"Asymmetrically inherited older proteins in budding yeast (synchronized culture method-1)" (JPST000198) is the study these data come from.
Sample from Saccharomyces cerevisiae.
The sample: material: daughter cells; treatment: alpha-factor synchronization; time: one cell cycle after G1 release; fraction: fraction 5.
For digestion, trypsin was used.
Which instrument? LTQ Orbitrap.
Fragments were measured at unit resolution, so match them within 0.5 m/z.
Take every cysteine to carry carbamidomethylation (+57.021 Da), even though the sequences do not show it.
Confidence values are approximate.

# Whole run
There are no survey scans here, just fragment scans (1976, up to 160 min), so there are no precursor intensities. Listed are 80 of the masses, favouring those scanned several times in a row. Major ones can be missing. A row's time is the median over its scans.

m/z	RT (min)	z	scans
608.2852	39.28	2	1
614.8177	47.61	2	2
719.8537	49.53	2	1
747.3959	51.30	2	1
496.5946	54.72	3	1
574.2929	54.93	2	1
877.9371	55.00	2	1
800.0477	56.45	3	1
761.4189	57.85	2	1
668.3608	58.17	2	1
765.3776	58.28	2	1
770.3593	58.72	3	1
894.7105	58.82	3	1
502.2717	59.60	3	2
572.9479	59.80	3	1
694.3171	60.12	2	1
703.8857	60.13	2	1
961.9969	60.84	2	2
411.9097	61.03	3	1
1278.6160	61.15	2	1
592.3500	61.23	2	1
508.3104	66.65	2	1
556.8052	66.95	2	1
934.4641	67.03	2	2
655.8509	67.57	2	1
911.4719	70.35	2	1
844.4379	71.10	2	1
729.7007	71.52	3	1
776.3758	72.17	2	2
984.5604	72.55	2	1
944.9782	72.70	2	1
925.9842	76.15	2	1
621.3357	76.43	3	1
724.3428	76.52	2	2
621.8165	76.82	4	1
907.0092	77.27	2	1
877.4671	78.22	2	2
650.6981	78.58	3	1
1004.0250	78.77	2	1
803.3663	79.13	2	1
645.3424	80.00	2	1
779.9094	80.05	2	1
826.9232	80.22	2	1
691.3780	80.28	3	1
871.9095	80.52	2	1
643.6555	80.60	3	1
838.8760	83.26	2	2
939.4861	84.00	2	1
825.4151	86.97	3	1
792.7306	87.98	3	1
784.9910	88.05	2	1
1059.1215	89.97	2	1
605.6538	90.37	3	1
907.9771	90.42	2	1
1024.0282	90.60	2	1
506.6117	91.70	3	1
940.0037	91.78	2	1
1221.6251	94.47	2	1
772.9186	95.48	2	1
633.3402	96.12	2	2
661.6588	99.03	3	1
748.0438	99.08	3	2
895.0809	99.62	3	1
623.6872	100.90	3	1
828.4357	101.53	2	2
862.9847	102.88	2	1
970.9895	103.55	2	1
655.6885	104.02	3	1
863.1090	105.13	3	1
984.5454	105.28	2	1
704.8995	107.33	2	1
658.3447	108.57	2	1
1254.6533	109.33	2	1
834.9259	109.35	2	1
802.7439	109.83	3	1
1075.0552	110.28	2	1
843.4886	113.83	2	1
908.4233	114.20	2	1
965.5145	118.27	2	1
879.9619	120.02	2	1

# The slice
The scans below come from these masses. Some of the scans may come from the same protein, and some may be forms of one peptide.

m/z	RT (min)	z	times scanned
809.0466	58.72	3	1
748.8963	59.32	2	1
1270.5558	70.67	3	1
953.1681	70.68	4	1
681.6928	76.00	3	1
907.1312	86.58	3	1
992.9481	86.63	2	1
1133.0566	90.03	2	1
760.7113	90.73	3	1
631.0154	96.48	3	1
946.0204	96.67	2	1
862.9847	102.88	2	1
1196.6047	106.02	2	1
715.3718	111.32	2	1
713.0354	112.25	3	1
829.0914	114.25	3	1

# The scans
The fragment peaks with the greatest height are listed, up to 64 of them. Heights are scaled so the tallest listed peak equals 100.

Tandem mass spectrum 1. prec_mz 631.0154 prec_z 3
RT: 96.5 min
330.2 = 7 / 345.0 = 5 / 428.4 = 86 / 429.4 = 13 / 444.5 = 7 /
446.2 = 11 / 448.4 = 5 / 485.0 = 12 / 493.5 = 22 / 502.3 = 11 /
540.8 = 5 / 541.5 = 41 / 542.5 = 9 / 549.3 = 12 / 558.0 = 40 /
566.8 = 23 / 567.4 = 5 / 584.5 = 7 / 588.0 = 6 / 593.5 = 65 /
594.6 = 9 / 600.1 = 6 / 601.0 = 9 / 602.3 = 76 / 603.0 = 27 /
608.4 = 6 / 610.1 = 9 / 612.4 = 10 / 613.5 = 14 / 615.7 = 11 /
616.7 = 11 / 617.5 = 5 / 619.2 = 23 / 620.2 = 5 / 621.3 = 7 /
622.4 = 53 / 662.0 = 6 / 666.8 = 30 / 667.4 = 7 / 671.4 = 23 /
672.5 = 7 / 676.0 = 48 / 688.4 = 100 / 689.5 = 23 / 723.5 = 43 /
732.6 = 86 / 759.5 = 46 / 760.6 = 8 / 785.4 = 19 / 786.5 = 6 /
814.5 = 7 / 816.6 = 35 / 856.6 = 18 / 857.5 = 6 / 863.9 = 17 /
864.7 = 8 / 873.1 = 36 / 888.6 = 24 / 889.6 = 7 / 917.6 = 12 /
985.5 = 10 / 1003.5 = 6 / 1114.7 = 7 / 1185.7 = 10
Proposed sequence: EPIHVLNAEEAFLPALK (firm)
Interpreted peaks:
m/z 428.4: y(4)
m/z 429.4: y(4) 13C
m/z 493.5: b(9)-18^2
m/z 502.3: b(9)^2
m/z 541.5: y(5)
m/z 542.5: y(5) 13C
m/z 558.0: b(10)-18^2
m/z 566.8: b(10)^2
m/z 602.3: b(11)^2 or y(11)^2
m/z 671.4: b(6)-18 or y(6)-17
m/z 676.0: b(12)^2
m/z 688.4: y(6)
m/z 723.5: b(13)-18^2
m/z 732.6: b(13)^2
m/z 759.5: y(7)
m/z 760.6: y(7) 13C
m/z 785.4: b(7)-18
m/z 816.6: b(15)^2
m/z 856.6: b(8)-18
m/z 873.1: b(16)^2
m/z 888.6: y(8)
m/z 889.6: y(8) 13C
m/z 1003.5: b(9)
m/z 1185.7: b(11)-18 or y(11)-17

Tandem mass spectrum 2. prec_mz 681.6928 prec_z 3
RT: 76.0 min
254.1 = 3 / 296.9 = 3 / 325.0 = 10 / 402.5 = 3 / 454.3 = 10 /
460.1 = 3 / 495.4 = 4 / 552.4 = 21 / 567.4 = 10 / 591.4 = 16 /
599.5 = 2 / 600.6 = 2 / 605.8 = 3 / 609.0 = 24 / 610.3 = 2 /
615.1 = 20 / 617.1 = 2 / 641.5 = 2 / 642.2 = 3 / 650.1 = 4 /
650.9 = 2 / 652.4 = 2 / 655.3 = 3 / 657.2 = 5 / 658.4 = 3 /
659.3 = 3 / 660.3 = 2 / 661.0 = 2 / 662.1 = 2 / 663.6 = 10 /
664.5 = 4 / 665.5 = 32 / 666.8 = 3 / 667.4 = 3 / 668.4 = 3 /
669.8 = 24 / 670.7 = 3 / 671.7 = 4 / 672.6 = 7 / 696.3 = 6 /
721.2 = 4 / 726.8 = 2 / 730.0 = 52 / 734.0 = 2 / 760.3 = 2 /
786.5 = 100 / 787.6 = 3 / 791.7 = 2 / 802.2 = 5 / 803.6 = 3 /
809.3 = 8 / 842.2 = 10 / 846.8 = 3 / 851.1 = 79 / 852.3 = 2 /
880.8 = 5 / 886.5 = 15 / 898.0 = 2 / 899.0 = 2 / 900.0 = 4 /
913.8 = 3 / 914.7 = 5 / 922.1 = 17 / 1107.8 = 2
Proposed sequence: EAAAELELLNADHQHILR (firm)
Interpreted peaks:
m/z 254.1: b(3)-18
m/z 454.3: b(5)-18
m/z 552.4: y(9)^2
m/z 567.4: b(6)-18
m/z 591.4: y(15)^3
m/z 609.0: y(10)^2
m/z 615.1: y(16)^3
m/z 665.5: y(11)^2
m/z 696.3: b(7)-18
m/z 730.0: y(12)^2
m/z 786.5: y(13)^2
m/z 803.6: y(6)
m/z 842.2: y(14)-18^2
m/z 851.1: y(14)^2
m/z 886.5: y(15)^2
m/z 922.1: y(16)^2

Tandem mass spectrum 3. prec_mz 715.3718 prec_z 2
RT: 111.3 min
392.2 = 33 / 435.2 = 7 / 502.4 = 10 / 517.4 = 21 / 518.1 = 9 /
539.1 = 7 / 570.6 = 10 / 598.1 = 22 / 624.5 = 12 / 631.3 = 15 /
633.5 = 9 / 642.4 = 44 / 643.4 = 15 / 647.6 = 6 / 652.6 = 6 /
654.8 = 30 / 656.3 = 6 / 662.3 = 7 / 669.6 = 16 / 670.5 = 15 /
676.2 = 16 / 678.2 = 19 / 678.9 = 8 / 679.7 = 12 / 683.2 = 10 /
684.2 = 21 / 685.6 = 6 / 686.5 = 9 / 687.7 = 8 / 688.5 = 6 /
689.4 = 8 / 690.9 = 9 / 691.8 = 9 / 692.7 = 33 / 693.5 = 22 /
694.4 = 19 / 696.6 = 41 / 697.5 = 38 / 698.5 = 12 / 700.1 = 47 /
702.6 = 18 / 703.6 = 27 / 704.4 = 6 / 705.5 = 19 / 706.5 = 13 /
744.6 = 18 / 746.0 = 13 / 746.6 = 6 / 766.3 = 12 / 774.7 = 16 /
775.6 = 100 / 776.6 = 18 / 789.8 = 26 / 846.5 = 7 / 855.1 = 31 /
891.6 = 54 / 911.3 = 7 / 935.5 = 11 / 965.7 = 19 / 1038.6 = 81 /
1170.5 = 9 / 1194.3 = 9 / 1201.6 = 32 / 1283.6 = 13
Proposed sequence: NNYFFLEEIIK (firm)
Interpreted peaks:
m/z 392.2: b(3)
m/z 502.4: y(4)
m/z 539.1: b(4)
m/z 631.3: y(5)
m/z 744.6: y(6)
m/z 891.6: y(7)
m/z 911.3: b(7)-17
m/z 1038.6: y(8)
m/z 1170.5: b(9)
m/z 1201.6: y(9)
m/z 1283.6: b(10)

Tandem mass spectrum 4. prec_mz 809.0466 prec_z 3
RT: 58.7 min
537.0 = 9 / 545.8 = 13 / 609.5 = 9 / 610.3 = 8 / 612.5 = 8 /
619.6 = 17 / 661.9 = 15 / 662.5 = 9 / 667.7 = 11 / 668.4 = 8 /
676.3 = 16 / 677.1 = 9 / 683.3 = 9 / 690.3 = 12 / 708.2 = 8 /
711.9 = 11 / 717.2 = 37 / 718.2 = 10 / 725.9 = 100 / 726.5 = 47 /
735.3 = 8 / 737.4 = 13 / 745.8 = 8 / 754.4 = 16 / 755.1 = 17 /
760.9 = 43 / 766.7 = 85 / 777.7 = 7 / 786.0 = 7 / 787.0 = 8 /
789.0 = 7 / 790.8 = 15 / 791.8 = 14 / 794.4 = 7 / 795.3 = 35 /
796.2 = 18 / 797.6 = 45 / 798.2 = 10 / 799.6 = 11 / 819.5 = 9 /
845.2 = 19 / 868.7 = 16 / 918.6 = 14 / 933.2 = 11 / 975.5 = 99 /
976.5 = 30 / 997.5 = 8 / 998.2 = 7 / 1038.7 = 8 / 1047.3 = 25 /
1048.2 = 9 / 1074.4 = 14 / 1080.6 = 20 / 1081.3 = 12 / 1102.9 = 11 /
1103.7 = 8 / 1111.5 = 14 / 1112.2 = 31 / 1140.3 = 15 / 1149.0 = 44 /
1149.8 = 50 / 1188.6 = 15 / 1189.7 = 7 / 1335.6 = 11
Proposed sequence: KHNEIDHSEFNVGVEEEVEGK (firm)
Interpreted peaks:
m/z 545.8: b(9)^2
m/z 619.6: b(10)^2
m/z 668.4: y(12)^2
m/z 676.3: b(11)^2
m/z 690.3: y(6)
m/z 725.9: b(12)^2
m/z 737.4: b(6)
m/z 754.4: b(13)^2
m/z 766.7: y(20)^3
m/z 819.5: y(7)
m/z 845.2: y(15)^2
m/z 868.7: b(15)^2
m/z 918.6: y(8)
m/z 933.2: b(16)^2
m/z 975.5: y(9)
m/z 976.5: y(9) 13C
m/z 997.5: b(17)^2
m/z 1047.3: b(18)^2
m/z 1074.4: y(10)
m/z 1080.6: y(19)^2
m/z 1111.5: b(19)^2
m/z 1140.3: b(20)^2 or y(20)-18^2
m/z 1149.0: y(20)^2
m/z 1188.6: y(11)
m/z 1189.7: y(11) 13C
m/z 1335.6: y(12)

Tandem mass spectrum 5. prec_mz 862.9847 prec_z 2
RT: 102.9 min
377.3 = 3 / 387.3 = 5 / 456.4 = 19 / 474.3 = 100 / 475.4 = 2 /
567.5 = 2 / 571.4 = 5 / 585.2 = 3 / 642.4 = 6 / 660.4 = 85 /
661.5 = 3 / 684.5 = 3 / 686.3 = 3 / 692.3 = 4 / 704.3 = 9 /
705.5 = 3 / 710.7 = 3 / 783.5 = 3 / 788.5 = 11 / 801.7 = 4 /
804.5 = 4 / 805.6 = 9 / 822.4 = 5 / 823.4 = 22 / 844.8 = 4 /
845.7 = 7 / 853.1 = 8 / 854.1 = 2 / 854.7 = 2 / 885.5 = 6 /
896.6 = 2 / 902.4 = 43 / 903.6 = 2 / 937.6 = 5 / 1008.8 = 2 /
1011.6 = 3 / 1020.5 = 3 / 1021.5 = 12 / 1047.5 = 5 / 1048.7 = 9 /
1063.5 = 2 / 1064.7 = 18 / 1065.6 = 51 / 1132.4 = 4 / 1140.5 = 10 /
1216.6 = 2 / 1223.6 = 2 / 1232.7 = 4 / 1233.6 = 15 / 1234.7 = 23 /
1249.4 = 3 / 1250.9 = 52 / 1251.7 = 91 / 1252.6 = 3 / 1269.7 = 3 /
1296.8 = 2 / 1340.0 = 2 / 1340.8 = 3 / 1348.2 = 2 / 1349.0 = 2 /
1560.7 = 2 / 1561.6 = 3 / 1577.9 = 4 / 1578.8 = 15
Proposed sequence: no reliable match

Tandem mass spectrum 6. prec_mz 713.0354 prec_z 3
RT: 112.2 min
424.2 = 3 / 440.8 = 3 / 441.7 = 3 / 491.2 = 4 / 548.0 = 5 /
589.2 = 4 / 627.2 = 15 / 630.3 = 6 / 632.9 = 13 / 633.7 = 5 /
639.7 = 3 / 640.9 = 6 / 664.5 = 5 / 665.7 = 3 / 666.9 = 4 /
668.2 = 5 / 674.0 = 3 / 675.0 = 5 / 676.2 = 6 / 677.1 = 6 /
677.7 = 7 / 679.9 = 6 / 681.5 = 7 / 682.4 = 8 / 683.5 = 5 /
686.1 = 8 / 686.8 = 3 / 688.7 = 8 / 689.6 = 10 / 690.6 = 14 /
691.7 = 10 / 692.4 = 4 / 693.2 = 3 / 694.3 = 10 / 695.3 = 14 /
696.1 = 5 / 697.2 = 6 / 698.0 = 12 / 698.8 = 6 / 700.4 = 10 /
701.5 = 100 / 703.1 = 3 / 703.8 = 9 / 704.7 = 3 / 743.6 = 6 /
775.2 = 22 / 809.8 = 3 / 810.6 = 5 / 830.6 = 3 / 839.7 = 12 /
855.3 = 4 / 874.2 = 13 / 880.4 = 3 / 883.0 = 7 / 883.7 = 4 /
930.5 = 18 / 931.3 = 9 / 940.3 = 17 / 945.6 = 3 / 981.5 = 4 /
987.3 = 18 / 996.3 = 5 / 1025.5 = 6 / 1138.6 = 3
Proposed sequence: EENSEFHGILTHLEQLIK (firm)
Interpreted peaks:
m/z 548.0: y(9)^2
m/z 630.3: y(5)
m/z 632.9: y(11)^2
m/z 698.0: b(12)^2
m/z 701.5: y(12)^2
m/z 743.6: y(6)
m/z 775.2: y(13)^2
m/z 839.7: y(14)^2
m/z 855.3: b(7)-18
m/z 874.2: b(15)-18^2 or y(15)-18^2
m/z 880.4: y(7)
m/z 930.5: b(8) or b(16)-18^2
m/z 940.3: y(16)^2
m/z 981.5: y(8)

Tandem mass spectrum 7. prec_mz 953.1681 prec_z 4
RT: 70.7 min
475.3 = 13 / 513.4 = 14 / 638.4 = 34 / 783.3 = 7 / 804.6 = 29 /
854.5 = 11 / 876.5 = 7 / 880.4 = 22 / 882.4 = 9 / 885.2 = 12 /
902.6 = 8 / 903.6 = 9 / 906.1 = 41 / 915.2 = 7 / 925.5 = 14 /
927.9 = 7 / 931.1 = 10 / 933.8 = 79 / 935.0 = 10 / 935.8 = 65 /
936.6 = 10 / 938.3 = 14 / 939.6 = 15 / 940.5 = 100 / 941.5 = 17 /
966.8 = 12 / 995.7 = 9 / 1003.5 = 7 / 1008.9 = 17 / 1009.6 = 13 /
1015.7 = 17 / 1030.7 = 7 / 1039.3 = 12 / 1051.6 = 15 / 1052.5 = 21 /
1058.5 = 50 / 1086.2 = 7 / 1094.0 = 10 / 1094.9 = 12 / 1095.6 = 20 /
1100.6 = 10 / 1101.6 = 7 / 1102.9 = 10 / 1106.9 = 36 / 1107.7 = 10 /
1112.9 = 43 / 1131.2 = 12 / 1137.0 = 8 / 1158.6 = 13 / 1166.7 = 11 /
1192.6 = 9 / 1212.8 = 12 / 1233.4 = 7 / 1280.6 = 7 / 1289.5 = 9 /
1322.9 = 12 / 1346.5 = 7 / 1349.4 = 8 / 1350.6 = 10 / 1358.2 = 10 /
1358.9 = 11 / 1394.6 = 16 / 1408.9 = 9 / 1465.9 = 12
Proposed sequence: QQQQQQWFMDEQQQQQQHFNATNNQYGDQR (good)
Interpreted peaks:
m/z 475.3: y(4)
m/z 513.4: b(4)
m/z 638.4: y(5)
m/z 783.3: y(13)^2
m/z 880.4: y(7)
m/z 903.6: y(22)^3
m/z 995.7: b(15)^2
m/z 1039.3: y(17)^2
m/z 1095.6: y(9)
m/z 1166.7: y(10)
m/z 1280.6: y(11)
m/z 1289.5: y(21)^2
m/z 1322.9: b(20)^2
m/z 1349.4: b(21)-18^2
m/z 1358.2: b(21)^2
m/z 1408.9: b(22)^2
m/z 1465.9: b(23)^2

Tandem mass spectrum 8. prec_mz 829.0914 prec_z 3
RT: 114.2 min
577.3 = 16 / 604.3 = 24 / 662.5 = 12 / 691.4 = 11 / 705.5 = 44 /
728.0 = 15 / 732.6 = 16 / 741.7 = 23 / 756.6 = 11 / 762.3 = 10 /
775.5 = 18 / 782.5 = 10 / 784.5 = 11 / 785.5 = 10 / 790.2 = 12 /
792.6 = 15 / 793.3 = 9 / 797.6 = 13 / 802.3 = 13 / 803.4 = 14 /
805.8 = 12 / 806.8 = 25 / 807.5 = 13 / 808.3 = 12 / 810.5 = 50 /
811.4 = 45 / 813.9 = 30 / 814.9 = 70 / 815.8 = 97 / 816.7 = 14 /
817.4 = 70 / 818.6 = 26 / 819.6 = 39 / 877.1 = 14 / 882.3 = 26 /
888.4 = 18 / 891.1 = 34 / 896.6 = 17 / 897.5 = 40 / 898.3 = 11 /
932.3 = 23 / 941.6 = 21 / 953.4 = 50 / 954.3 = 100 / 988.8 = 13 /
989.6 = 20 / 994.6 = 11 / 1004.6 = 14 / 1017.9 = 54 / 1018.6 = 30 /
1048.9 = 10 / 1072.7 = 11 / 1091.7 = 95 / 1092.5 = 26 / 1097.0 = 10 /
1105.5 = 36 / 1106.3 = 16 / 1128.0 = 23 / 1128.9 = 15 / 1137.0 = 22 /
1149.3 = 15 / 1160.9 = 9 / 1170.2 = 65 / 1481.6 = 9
Proposed sequence: VIETSSNNGHDLLTWITTNLEK (firm)
Interpreted peaks:
m/z 604.3: y(5)
m/z 705.5: y(6)
m/z 732.6: b(14)-18^2
m/z 741.7: b(14)^2
m/z 792.6: y(13)^2
m/z 891.1: b(16)^2
m/z 941.6: b(17)^2
m/z 1004.6: y(8)
m/z 1072.7: y(19)^2
m/z 1105.5: y(9) or b(20)^2
m/z 1137.0: y(20)^2
m/z 1170.2: b(21)^2
m/z 1481.6: b(14)

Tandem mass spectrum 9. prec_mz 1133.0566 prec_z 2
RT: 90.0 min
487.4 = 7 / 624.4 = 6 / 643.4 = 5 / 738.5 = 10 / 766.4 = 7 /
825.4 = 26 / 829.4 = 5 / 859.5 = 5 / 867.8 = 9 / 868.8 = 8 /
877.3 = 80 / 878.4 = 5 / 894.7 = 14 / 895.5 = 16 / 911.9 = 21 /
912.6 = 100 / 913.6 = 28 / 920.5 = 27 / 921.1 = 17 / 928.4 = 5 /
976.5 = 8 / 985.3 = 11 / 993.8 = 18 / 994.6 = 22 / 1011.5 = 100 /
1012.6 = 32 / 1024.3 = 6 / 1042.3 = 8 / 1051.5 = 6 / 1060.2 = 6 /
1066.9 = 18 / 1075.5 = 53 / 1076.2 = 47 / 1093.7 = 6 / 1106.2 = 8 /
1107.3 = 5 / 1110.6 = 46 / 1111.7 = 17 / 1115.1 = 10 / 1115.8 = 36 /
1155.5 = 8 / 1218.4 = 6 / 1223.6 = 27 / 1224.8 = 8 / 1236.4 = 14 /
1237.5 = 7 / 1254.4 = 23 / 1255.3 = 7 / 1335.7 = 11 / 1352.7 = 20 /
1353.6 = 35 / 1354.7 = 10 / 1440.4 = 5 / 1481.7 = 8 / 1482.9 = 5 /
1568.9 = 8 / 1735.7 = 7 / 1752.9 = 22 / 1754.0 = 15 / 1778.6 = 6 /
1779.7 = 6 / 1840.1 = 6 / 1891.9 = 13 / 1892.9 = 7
Proposed sequence: DYFSPSSEELVVSSNHLLNK (firm)
Interpreted peaks:
m/z 487.4: y(4)
m/z 624.4: y(5)
m/z 738.5: y(6)
m/z 766.4: b(7)-18
m/z 825.4: y(7)
m/z 877.3: y(16)^2
m/z 895.5: y(8)-17
m/z 912.6: y(8)
m/z 913.6: y(8) 13C
m/z 920.5: y(17)^2
m/z 1011.5: y(9)
m/z 1012.6: y(9) 13C
m/z 1024.3: b(9)-18
m/z 1042.3: b(9)
m/z 1075.5: y(19)^2
m/z 1093.7: y(10)-17
m/z 1110.6: y(10)
m/z 1111.7: y(10) 13C
m/z 1155.5: b(10)
m/z 1223.6: y(11)
m/z 1224.8: y(11) 13C
m/z 1236.4: b(11)-18
m/z 1237.5: b(11)-18 13C
m/z 1254.4: b(11)
m/z 1255.3: b(11) 13C
m/z 1335.7: y(12)-17
m/z 1352.7: y(12)
m/z 1353.6: b(12)
m/z 1354.7: b(12) 13C
m/z 1481.7: y(13)
m/z 1482.9: y(13) 13C
m/z 1568.9: y(14)
m/z 1752.9: y(16)
m/z 1754.0: y(16) 13C
m/z 1891.9: b(17)
m/z 1892.9: b(17) 13C

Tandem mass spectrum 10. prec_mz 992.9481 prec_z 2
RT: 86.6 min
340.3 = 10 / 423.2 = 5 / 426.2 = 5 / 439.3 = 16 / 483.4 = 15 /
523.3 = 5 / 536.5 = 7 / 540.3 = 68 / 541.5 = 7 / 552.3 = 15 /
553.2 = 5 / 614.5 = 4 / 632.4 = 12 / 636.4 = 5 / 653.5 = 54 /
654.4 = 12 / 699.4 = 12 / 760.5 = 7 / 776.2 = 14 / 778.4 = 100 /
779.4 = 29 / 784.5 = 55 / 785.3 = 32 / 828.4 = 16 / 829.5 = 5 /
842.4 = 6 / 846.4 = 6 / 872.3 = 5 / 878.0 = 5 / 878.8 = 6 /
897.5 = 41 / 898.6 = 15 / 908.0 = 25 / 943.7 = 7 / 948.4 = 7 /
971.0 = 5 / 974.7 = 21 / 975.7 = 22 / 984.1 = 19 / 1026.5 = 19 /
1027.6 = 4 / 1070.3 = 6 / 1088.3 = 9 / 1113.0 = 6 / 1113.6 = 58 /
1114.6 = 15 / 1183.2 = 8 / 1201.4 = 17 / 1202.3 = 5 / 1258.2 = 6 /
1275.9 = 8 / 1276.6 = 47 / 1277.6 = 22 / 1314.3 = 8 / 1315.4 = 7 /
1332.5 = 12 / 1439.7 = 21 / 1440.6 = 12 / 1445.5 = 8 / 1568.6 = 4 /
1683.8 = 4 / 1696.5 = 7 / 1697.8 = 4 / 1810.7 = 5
Proposed sequence: VAMDEYYSELMLGGHNR (firm)
Interpreted peaks:
m/z 426.2: y(3)
m/z 483.4: y(4)
m/z 523.3: y(5)-17
m/z 540.3: y(5)
m/z 541.5: y(5) 13C
m/z 636.4: y(6)-17
m/z 653.5: y(6)
m/z 654.4: y(6) 13C
m/z 776.2: y(13)-18^2
m/z 784.5: y(7)
m/z 785.3: y(7) 13C
m/z 842.4: y(14)^2
m/z 872.3: b(7)
m/z 897.5: y(8)
m/z 898.6: y(8) 13C
m/z 908.0: y(15)^2
m/z 943.7: y(16)^2
m/z 984.1: p-18^2
m/z 1026.5: y(9)
m/z 1027.6: y(9) 13C
m/z 1070.3: b(9)-18
m/z 1088.3: b(9)
m/z 1113.6: y(10)
m/z 1114.6: y(10) 13C
m/z 1201.4: b(10)
m/z 1202.3: b(10) 13C
m/z 1276.6: y(11)
m/z 1277.6: y(11) 13C
m/z 1332.5: b(11)
m/z 1439.7: y(12)
m/z 1440.6: y(12) 13C
m/z 1445.5: b(12)
m/z 1568.6: y(13)
m/z 1683.8: y(14)
m/z 1810.7: b(16)

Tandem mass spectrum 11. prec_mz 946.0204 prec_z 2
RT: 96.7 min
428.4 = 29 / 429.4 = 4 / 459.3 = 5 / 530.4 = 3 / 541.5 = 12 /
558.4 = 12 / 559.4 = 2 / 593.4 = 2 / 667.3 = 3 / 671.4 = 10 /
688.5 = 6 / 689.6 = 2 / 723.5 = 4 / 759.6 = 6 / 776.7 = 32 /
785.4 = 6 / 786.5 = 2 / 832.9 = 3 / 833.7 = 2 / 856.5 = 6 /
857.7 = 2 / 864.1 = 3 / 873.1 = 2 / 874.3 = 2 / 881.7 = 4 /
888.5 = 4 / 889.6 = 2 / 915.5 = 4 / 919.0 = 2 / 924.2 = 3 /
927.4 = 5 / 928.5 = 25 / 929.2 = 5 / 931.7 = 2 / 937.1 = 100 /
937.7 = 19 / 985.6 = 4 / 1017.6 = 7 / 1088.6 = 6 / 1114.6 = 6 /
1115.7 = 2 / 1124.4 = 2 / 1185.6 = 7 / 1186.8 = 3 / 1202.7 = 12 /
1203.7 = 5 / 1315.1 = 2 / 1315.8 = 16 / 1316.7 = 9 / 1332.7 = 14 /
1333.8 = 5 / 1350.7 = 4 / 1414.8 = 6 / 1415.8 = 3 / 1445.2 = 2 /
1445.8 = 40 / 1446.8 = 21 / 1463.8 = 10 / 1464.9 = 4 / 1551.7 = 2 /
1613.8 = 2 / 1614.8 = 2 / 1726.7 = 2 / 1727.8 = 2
The same neutral mass as scan 1, in a different charge state and at about the same time. Shared peaks include that scan's y(4), y(5), y(6), y(7) and y(8).
Proposed sequence: EPIHVLNAEEAFLPALK (firm)
Interpreted peaks:
m/z 428.4: y(4)
m/z 429.4: y(4) 13C
m/z 459.3: b(4)-18
m/z 541.5: y(5)
m/z 558.4: b(5)-18
m/z 671.4: b(6)-18 or y(6)-17
m/z 688.5: y(6)
m/z 759.6: y(7)
m/z 776.7: y(14)^2
m/z 785.4: b(7)-18
m/z 832.9: y(15)^2
m/z 856.5: b(8)-18
m/z 857.7: b(8)-18 13C
m/z 881.7: y(16)^2
m/z 888.5: y(8)
m/z 889.6: y(8) 13C
m/z 937.1: p-18^2
m/z 985.6: b(9)-18
m/z 1017.6: y(9)
m/z 1088.6: y(10)
m/z 1114.6: b(10)-18
m/z 1202.7: y(11)
m/z 1203.7: b(11)
m/z 1315.8: y(12)
m/z 1316.7: y(12) 13C
m/z 1332.7: b(12)-18
m/z 1350.7: b(12)
m/z 1414.8: y(13)
m/z 1415.8: y(13) 13C
m/z 1445.8: b(13)-18
m/z 1463.8: b(13)
m/z 1464.9: b(13) 13C

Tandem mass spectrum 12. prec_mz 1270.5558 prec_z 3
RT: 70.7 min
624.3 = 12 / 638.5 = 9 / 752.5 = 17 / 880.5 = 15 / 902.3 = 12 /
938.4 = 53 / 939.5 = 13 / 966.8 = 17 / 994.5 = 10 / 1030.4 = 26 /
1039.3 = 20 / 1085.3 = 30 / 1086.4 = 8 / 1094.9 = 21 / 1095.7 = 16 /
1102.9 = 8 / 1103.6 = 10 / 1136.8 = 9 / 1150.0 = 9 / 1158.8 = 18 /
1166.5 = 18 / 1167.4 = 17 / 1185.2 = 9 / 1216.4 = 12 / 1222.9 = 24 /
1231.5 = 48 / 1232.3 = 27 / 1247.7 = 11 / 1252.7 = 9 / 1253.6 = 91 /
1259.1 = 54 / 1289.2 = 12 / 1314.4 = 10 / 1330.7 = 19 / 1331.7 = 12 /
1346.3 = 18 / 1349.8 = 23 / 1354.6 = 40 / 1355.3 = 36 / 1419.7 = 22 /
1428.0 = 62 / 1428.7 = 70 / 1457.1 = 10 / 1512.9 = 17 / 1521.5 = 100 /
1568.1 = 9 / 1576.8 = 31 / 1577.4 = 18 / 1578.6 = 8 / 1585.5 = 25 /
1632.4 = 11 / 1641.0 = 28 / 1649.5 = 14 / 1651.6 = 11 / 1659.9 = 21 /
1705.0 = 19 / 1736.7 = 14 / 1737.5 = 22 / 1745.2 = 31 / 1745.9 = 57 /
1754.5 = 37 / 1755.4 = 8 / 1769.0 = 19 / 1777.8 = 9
The same neutral mass as scan 7, in a different charge state and at about the same time. The peaks in common include scan 7's y(5), y(7), y(10), y(17)^2 and y(21)^2.
Proposed sequence: QQQQQQWFMDEQQQQQQHFNATNNQYGDQR (firm)
Interpreted peaks:
m/z 624.3: b(5)-17
m/z 638.5: y(5)
m/z 880.5: y(7)
m/z 938.4: b(7)-17
m/z 939.5: b(7)-17 13C
m/z 994.5: y(8)
m/z 1039.3: y(17)^2
m/z 1102.9: y(18)^2
m/z 1166.5: y(10)
m/z 1216.4: b(9)-17
m/z 1231.5: y(20)^2
m/z 1289.2: y(21)^2
m/z 1354.6: y(22)^2
m/z 1428.0: y(23)^2
m/z 1521.5: y(24)^2
m/z 1585.5: y(25)^2
m/z 1649.5: y(26)^2
m/z 1745.2: b(28)-18^2
m/z 1754.5: b(28)^2

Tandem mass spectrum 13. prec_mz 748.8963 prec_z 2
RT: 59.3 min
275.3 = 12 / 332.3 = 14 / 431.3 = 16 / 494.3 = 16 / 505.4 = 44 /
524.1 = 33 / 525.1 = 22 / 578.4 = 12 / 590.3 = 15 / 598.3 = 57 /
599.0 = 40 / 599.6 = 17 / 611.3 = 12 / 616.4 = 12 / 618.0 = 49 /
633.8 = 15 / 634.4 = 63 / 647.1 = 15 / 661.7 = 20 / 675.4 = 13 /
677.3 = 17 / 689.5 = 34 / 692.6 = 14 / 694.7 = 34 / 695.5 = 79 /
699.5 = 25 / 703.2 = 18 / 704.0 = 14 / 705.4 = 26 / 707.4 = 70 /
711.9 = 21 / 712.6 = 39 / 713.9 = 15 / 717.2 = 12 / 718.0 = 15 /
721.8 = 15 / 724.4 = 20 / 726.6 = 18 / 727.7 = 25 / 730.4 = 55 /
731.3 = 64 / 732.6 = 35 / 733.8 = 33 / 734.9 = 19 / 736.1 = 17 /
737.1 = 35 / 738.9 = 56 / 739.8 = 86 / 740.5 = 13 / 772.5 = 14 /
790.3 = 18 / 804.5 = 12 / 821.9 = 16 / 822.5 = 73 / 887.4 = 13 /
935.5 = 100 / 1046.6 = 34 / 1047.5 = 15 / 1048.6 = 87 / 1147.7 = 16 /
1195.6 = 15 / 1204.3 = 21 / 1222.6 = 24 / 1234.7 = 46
Proposed sequence: VYSVLLDETSDKK (firm)
Interpreted peaks:
m/z 275.3: y(2)
m/z 332.3: b(3)-18
m/z 431.3: b(4)-18
m/z 578.4: y(5)
m/z 618.0: y(11)^2
m/z 675.4: b(6)
m/z 699.5: y(12)^2
m/z 707.4: y(6)
m/z 739.8: p-18^2
m/z 772.5: b(7)-18
m/z 790.3: b(7)
m/z 822.5: y(7)
m/z 935.5: y(8)
m/z 1048.6: y(9)
m/z 1147.7: y(10)
m/z 1222.6: b(11)
m/z 1234.7: y(11)

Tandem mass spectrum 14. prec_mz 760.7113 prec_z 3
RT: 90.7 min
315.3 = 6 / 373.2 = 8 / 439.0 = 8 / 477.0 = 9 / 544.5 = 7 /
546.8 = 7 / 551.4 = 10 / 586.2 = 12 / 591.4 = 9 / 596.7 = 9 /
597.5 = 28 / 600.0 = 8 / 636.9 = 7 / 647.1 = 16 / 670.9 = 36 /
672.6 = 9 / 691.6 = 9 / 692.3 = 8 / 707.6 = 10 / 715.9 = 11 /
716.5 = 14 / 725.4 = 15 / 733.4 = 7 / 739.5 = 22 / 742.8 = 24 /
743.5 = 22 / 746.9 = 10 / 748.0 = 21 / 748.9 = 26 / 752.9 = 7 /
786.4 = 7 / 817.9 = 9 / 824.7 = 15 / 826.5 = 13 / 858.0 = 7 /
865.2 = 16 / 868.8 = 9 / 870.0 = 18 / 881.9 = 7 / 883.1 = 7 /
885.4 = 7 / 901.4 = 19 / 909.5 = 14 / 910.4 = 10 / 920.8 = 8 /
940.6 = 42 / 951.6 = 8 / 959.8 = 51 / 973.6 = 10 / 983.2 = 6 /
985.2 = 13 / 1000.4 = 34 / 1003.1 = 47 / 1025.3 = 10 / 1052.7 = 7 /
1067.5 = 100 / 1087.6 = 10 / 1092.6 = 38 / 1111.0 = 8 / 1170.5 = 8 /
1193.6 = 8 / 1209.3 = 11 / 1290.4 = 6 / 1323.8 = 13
Proposed sequence: VYVVATHGIFTGDCLEELEK (firm)
Interpreted peaks:
m/z 546.8: y(9)^2
m/z 597.5: y(10)^2
m/z 647.1: y(5)
m/z 670.9: y(11)^2
m/z 743.5: y(6)-17
m/z 746.9: y(13)-18^2
m/z 817.9: b(15)^2
m/z 824.7: y(14)^2
m/z 881.9: b(16)^2
m/z 940.6: b(9)
m/z 959.8: y(17)^2
m/z 1003.1: b(18)^2
m/z 1067.5: b(19)^2
m/z 1087.6: b(10)
m/z 1092.6: y(9)
m/z 1193.6: y(10)

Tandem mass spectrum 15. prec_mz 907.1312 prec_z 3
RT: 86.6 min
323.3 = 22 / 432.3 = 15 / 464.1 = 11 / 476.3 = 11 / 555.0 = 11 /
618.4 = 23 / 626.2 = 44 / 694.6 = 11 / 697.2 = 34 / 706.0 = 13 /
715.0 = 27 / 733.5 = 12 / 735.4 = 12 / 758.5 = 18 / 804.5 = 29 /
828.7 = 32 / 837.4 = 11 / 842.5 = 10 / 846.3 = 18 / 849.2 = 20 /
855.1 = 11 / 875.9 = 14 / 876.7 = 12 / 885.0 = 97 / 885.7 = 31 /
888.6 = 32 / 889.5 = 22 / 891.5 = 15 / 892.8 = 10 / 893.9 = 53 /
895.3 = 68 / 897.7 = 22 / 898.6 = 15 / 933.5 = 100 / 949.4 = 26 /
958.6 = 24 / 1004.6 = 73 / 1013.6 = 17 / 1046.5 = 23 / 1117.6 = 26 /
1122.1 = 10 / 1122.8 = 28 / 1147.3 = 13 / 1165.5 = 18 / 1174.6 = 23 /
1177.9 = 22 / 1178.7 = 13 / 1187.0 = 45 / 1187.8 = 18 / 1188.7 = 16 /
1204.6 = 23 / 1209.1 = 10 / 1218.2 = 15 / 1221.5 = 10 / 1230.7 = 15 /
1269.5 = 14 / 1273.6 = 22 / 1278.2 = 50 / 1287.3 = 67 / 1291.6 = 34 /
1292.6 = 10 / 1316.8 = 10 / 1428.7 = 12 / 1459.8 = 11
Proposed sequence: GVQSPPKPPPSNEISGTIENDVESIK (firm)
Interpreted peaks:
m/z 476.3: y(4)
m/z 694.6: b(7) or y(13)-17^2
m/z 706.0: b(14)-18^2
m/z 715.0: b(14)^2
m/z 758.5: b(15)^2 or y(14)-18^2
m/z 804.5: y(7)
m/z 828.7: b(17)-18^2
m/z 837.4: b(17)^2
m/z 885.0: b(18)-18^2
m/z 888.6: b(9)
m/z 889.5: b(9) 13C
m/z 893.9: b(18)^2
m/z 933.5: y(8)
m/z 958.6: b(19)^2
m/z 1013.6: y(19)^2
m/z 1046.5: y(9)
m/z 1122.8: b(22)^2
m/z 1174.6: y(22)^2
m/z 1187.0: b(23)^2
m/z 1204.6: y(11)
m/z 1218.2: y(23)^2
m/z 1230.7: b(24)^2
m/z 1278.2: b(25)-18^2
m/z 1287.3: b(25)^2
m/z 1291.6: y(12)
m/z 1292.6: y(12) 13C
m/z 1428.7: b(14)

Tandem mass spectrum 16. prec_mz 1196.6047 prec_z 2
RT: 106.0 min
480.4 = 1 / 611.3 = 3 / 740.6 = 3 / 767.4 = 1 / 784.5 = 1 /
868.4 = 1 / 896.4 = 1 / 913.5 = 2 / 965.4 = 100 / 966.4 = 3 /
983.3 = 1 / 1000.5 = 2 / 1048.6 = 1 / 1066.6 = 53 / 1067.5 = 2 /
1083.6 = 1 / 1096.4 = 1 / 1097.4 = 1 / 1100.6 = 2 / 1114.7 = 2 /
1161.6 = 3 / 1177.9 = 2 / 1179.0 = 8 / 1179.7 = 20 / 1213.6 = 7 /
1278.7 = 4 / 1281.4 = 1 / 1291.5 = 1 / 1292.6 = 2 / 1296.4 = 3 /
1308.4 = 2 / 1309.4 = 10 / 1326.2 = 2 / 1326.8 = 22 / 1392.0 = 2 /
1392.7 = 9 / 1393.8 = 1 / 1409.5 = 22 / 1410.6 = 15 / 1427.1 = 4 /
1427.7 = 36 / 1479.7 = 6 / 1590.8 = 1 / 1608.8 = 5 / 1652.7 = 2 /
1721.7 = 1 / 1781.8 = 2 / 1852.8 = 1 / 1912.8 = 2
Proposed sequence: ILNAQMIESNVLTPQEMSAFR (firm)
Interpreted peaks:
m/z 611.3: y(5)
m/z 868.4: y(7)
m/z 965.4: y(8)
m/z 966.4: y(8) 13C
m/z 1066.6: y(9)
m/z 1067.5: y(9) 13C
m/z 1114.7: b(10)
m/z 1161.6: y(10)-18
m/z 1179.7: y(10)
m/z 1213.6: b(11)
m/z 1278.7: y(11)
m/z 1326.8: b(12)
m/z 1392.7: y(12)
m/z 1393.8: y(12) 13C
m/z 1409.5: b(13)-18
m/z 1410.6: b(13)-18 13C
m/z 1427.7: b(13)
m/z 1479.7: y(13)
m/z 1608.8: y(14)
m/z 1652.7: b(15)
m/z 1912.8: b(17)

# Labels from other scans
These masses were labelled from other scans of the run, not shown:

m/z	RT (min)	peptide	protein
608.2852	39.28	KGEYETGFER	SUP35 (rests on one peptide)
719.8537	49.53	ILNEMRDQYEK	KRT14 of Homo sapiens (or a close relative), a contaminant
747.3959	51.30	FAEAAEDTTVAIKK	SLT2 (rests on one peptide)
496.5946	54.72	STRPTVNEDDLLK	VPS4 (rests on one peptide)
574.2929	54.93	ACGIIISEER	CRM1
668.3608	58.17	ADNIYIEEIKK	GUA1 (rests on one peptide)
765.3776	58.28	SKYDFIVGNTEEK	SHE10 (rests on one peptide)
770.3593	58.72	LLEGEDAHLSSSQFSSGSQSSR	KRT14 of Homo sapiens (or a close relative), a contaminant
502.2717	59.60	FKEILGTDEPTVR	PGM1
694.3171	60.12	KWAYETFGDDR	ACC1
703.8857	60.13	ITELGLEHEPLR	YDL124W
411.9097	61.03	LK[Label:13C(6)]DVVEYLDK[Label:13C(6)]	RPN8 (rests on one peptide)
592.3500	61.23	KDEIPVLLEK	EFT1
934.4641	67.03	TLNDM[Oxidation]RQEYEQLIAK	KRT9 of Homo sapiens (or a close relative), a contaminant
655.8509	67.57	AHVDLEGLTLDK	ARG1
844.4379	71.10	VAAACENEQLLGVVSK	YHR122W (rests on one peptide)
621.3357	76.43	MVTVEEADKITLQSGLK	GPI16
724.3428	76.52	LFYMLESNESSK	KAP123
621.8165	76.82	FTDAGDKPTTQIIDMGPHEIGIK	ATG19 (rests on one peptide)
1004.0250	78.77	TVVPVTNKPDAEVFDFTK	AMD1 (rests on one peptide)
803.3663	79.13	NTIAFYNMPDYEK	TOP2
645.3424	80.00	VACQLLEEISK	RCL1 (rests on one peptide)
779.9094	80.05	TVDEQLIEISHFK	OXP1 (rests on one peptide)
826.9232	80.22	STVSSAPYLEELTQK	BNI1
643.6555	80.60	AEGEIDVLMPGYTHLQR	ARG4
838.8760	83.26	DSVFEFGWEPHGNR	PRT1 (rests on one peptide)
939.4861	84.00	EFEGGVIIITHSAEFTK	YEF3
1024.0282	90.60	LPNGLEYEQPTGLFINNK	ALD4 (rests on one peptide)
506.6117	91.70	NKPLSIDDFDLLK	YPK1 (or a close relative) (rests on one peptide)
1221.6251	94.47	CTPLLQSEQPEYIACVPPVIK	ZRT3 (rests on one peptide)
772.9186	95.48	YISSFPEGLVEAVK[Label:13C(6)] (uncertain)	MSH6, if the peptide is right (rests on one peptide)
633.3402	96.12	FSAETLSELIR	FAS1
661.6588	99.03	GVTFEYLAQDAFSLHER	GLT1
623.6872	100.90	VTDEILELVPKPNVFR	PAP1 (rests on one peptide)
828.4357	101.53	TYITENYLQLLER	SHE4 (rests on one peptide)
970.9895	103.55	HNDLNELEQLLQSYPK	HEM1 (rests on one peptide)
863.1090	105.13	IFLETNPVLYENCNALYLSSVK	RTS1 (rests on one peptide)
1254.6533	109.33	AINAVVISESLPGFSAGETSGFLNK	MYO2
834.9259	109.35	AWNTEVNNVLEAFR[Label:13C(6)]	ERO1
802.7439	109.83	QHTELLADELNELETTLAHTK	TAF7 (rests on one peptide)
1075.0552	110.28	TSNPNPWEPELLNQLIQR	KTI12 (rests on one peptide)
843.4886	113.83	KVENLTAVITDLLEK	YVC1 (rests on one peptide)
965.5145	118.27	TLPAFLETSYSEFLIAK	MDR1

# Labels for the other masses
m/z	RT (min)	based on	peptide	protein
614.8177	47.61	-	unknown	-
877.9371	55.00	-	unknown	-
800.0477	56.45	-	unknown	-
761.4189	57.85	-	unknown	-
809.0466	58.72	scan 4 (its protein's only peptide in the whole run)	KHNEIDHSEFNVGVEEEVEGK	EBP2 (rests on one peptide)
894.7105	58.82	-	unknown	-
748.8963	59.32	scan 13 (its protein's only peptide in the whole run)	VYSVLLDETSDKK	UTP10 (rests on one peptide)
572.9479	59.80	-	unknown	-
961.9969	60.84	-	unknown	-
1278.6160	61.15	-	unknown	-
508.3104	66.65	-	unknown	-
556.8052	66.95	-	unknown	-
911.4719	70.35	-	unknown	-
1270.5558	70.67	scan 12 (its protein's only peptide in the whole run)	QQQQQQWFMDEQQQQQQHFNATNNQYGDQR	SEC9 (rests on one peptide)
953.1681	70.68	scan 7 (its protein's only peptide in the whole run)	QQQQQQWFMDEQQQQQQHFNATNNQYGDQR	SEC9 (rests on one peptide)
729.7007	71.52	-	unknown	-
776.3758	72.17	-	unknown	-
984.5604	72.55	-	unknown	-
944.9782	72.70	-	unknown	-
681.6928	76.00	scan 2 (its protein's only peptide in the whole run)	EAAAELELLNADHQHILR	RPC53 (rests on one peptide)
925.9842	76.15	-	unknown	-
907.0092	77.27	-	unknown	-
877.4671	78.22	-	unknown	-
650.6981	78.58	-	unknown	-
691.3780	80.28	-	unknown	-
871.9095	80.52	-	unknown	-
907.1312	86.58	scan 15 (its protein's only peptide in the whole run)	GVQSPPKPPPSNEISGTIENDVESIK	NGG1 (rests on one peptide)
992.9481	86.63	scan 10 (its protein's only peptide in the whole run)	VAMDEYYSELMLGGHNR	INO1 (rests on one peptide)
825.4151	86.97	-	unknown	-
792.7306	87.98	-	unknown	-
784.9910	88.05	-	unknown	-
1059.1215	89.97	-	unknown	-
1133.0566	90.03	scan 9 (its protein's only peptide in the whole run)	DYFSPSSEELVVSSNHLLNK	WBP1 (rests on one peptide)
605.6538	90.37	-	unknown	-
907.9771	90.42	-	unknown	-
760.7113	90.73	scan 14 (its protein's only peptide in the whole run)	VYVVATHGIFTGDCLEELEK	PRS1 (rests on one peptide)
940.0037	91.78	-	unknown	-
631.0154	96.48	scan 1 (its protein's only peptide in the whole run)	EPIHVLNAEEAFLPALK	URA4 (rests on one peptide)
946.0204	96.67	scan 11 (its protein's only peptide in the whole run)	EPIHVLNAEEAFLPALK	URA4 (rests on one peptide)
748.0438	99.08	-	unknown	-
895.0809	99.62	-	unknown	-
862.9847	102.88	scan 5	unknown	-
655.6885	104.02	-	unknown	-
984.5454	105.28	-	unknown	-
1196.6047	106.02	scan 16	ILNAQMIESNVLTPQEMSAFR	SYP1
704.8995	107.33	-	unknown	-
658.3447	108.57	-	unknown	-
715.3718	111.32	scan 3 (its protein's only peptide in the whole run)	NNYFFLEEIIK	JEM1 (rests on one peptide)
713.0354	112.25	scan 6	EENSEFHGILTHLEQLIK	EXO70
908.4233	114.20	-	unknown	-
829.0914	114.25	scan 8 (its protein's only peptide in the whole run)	VIETSSNNGHDLLTWITTNLEK	LAA1 (rests on one peptide)
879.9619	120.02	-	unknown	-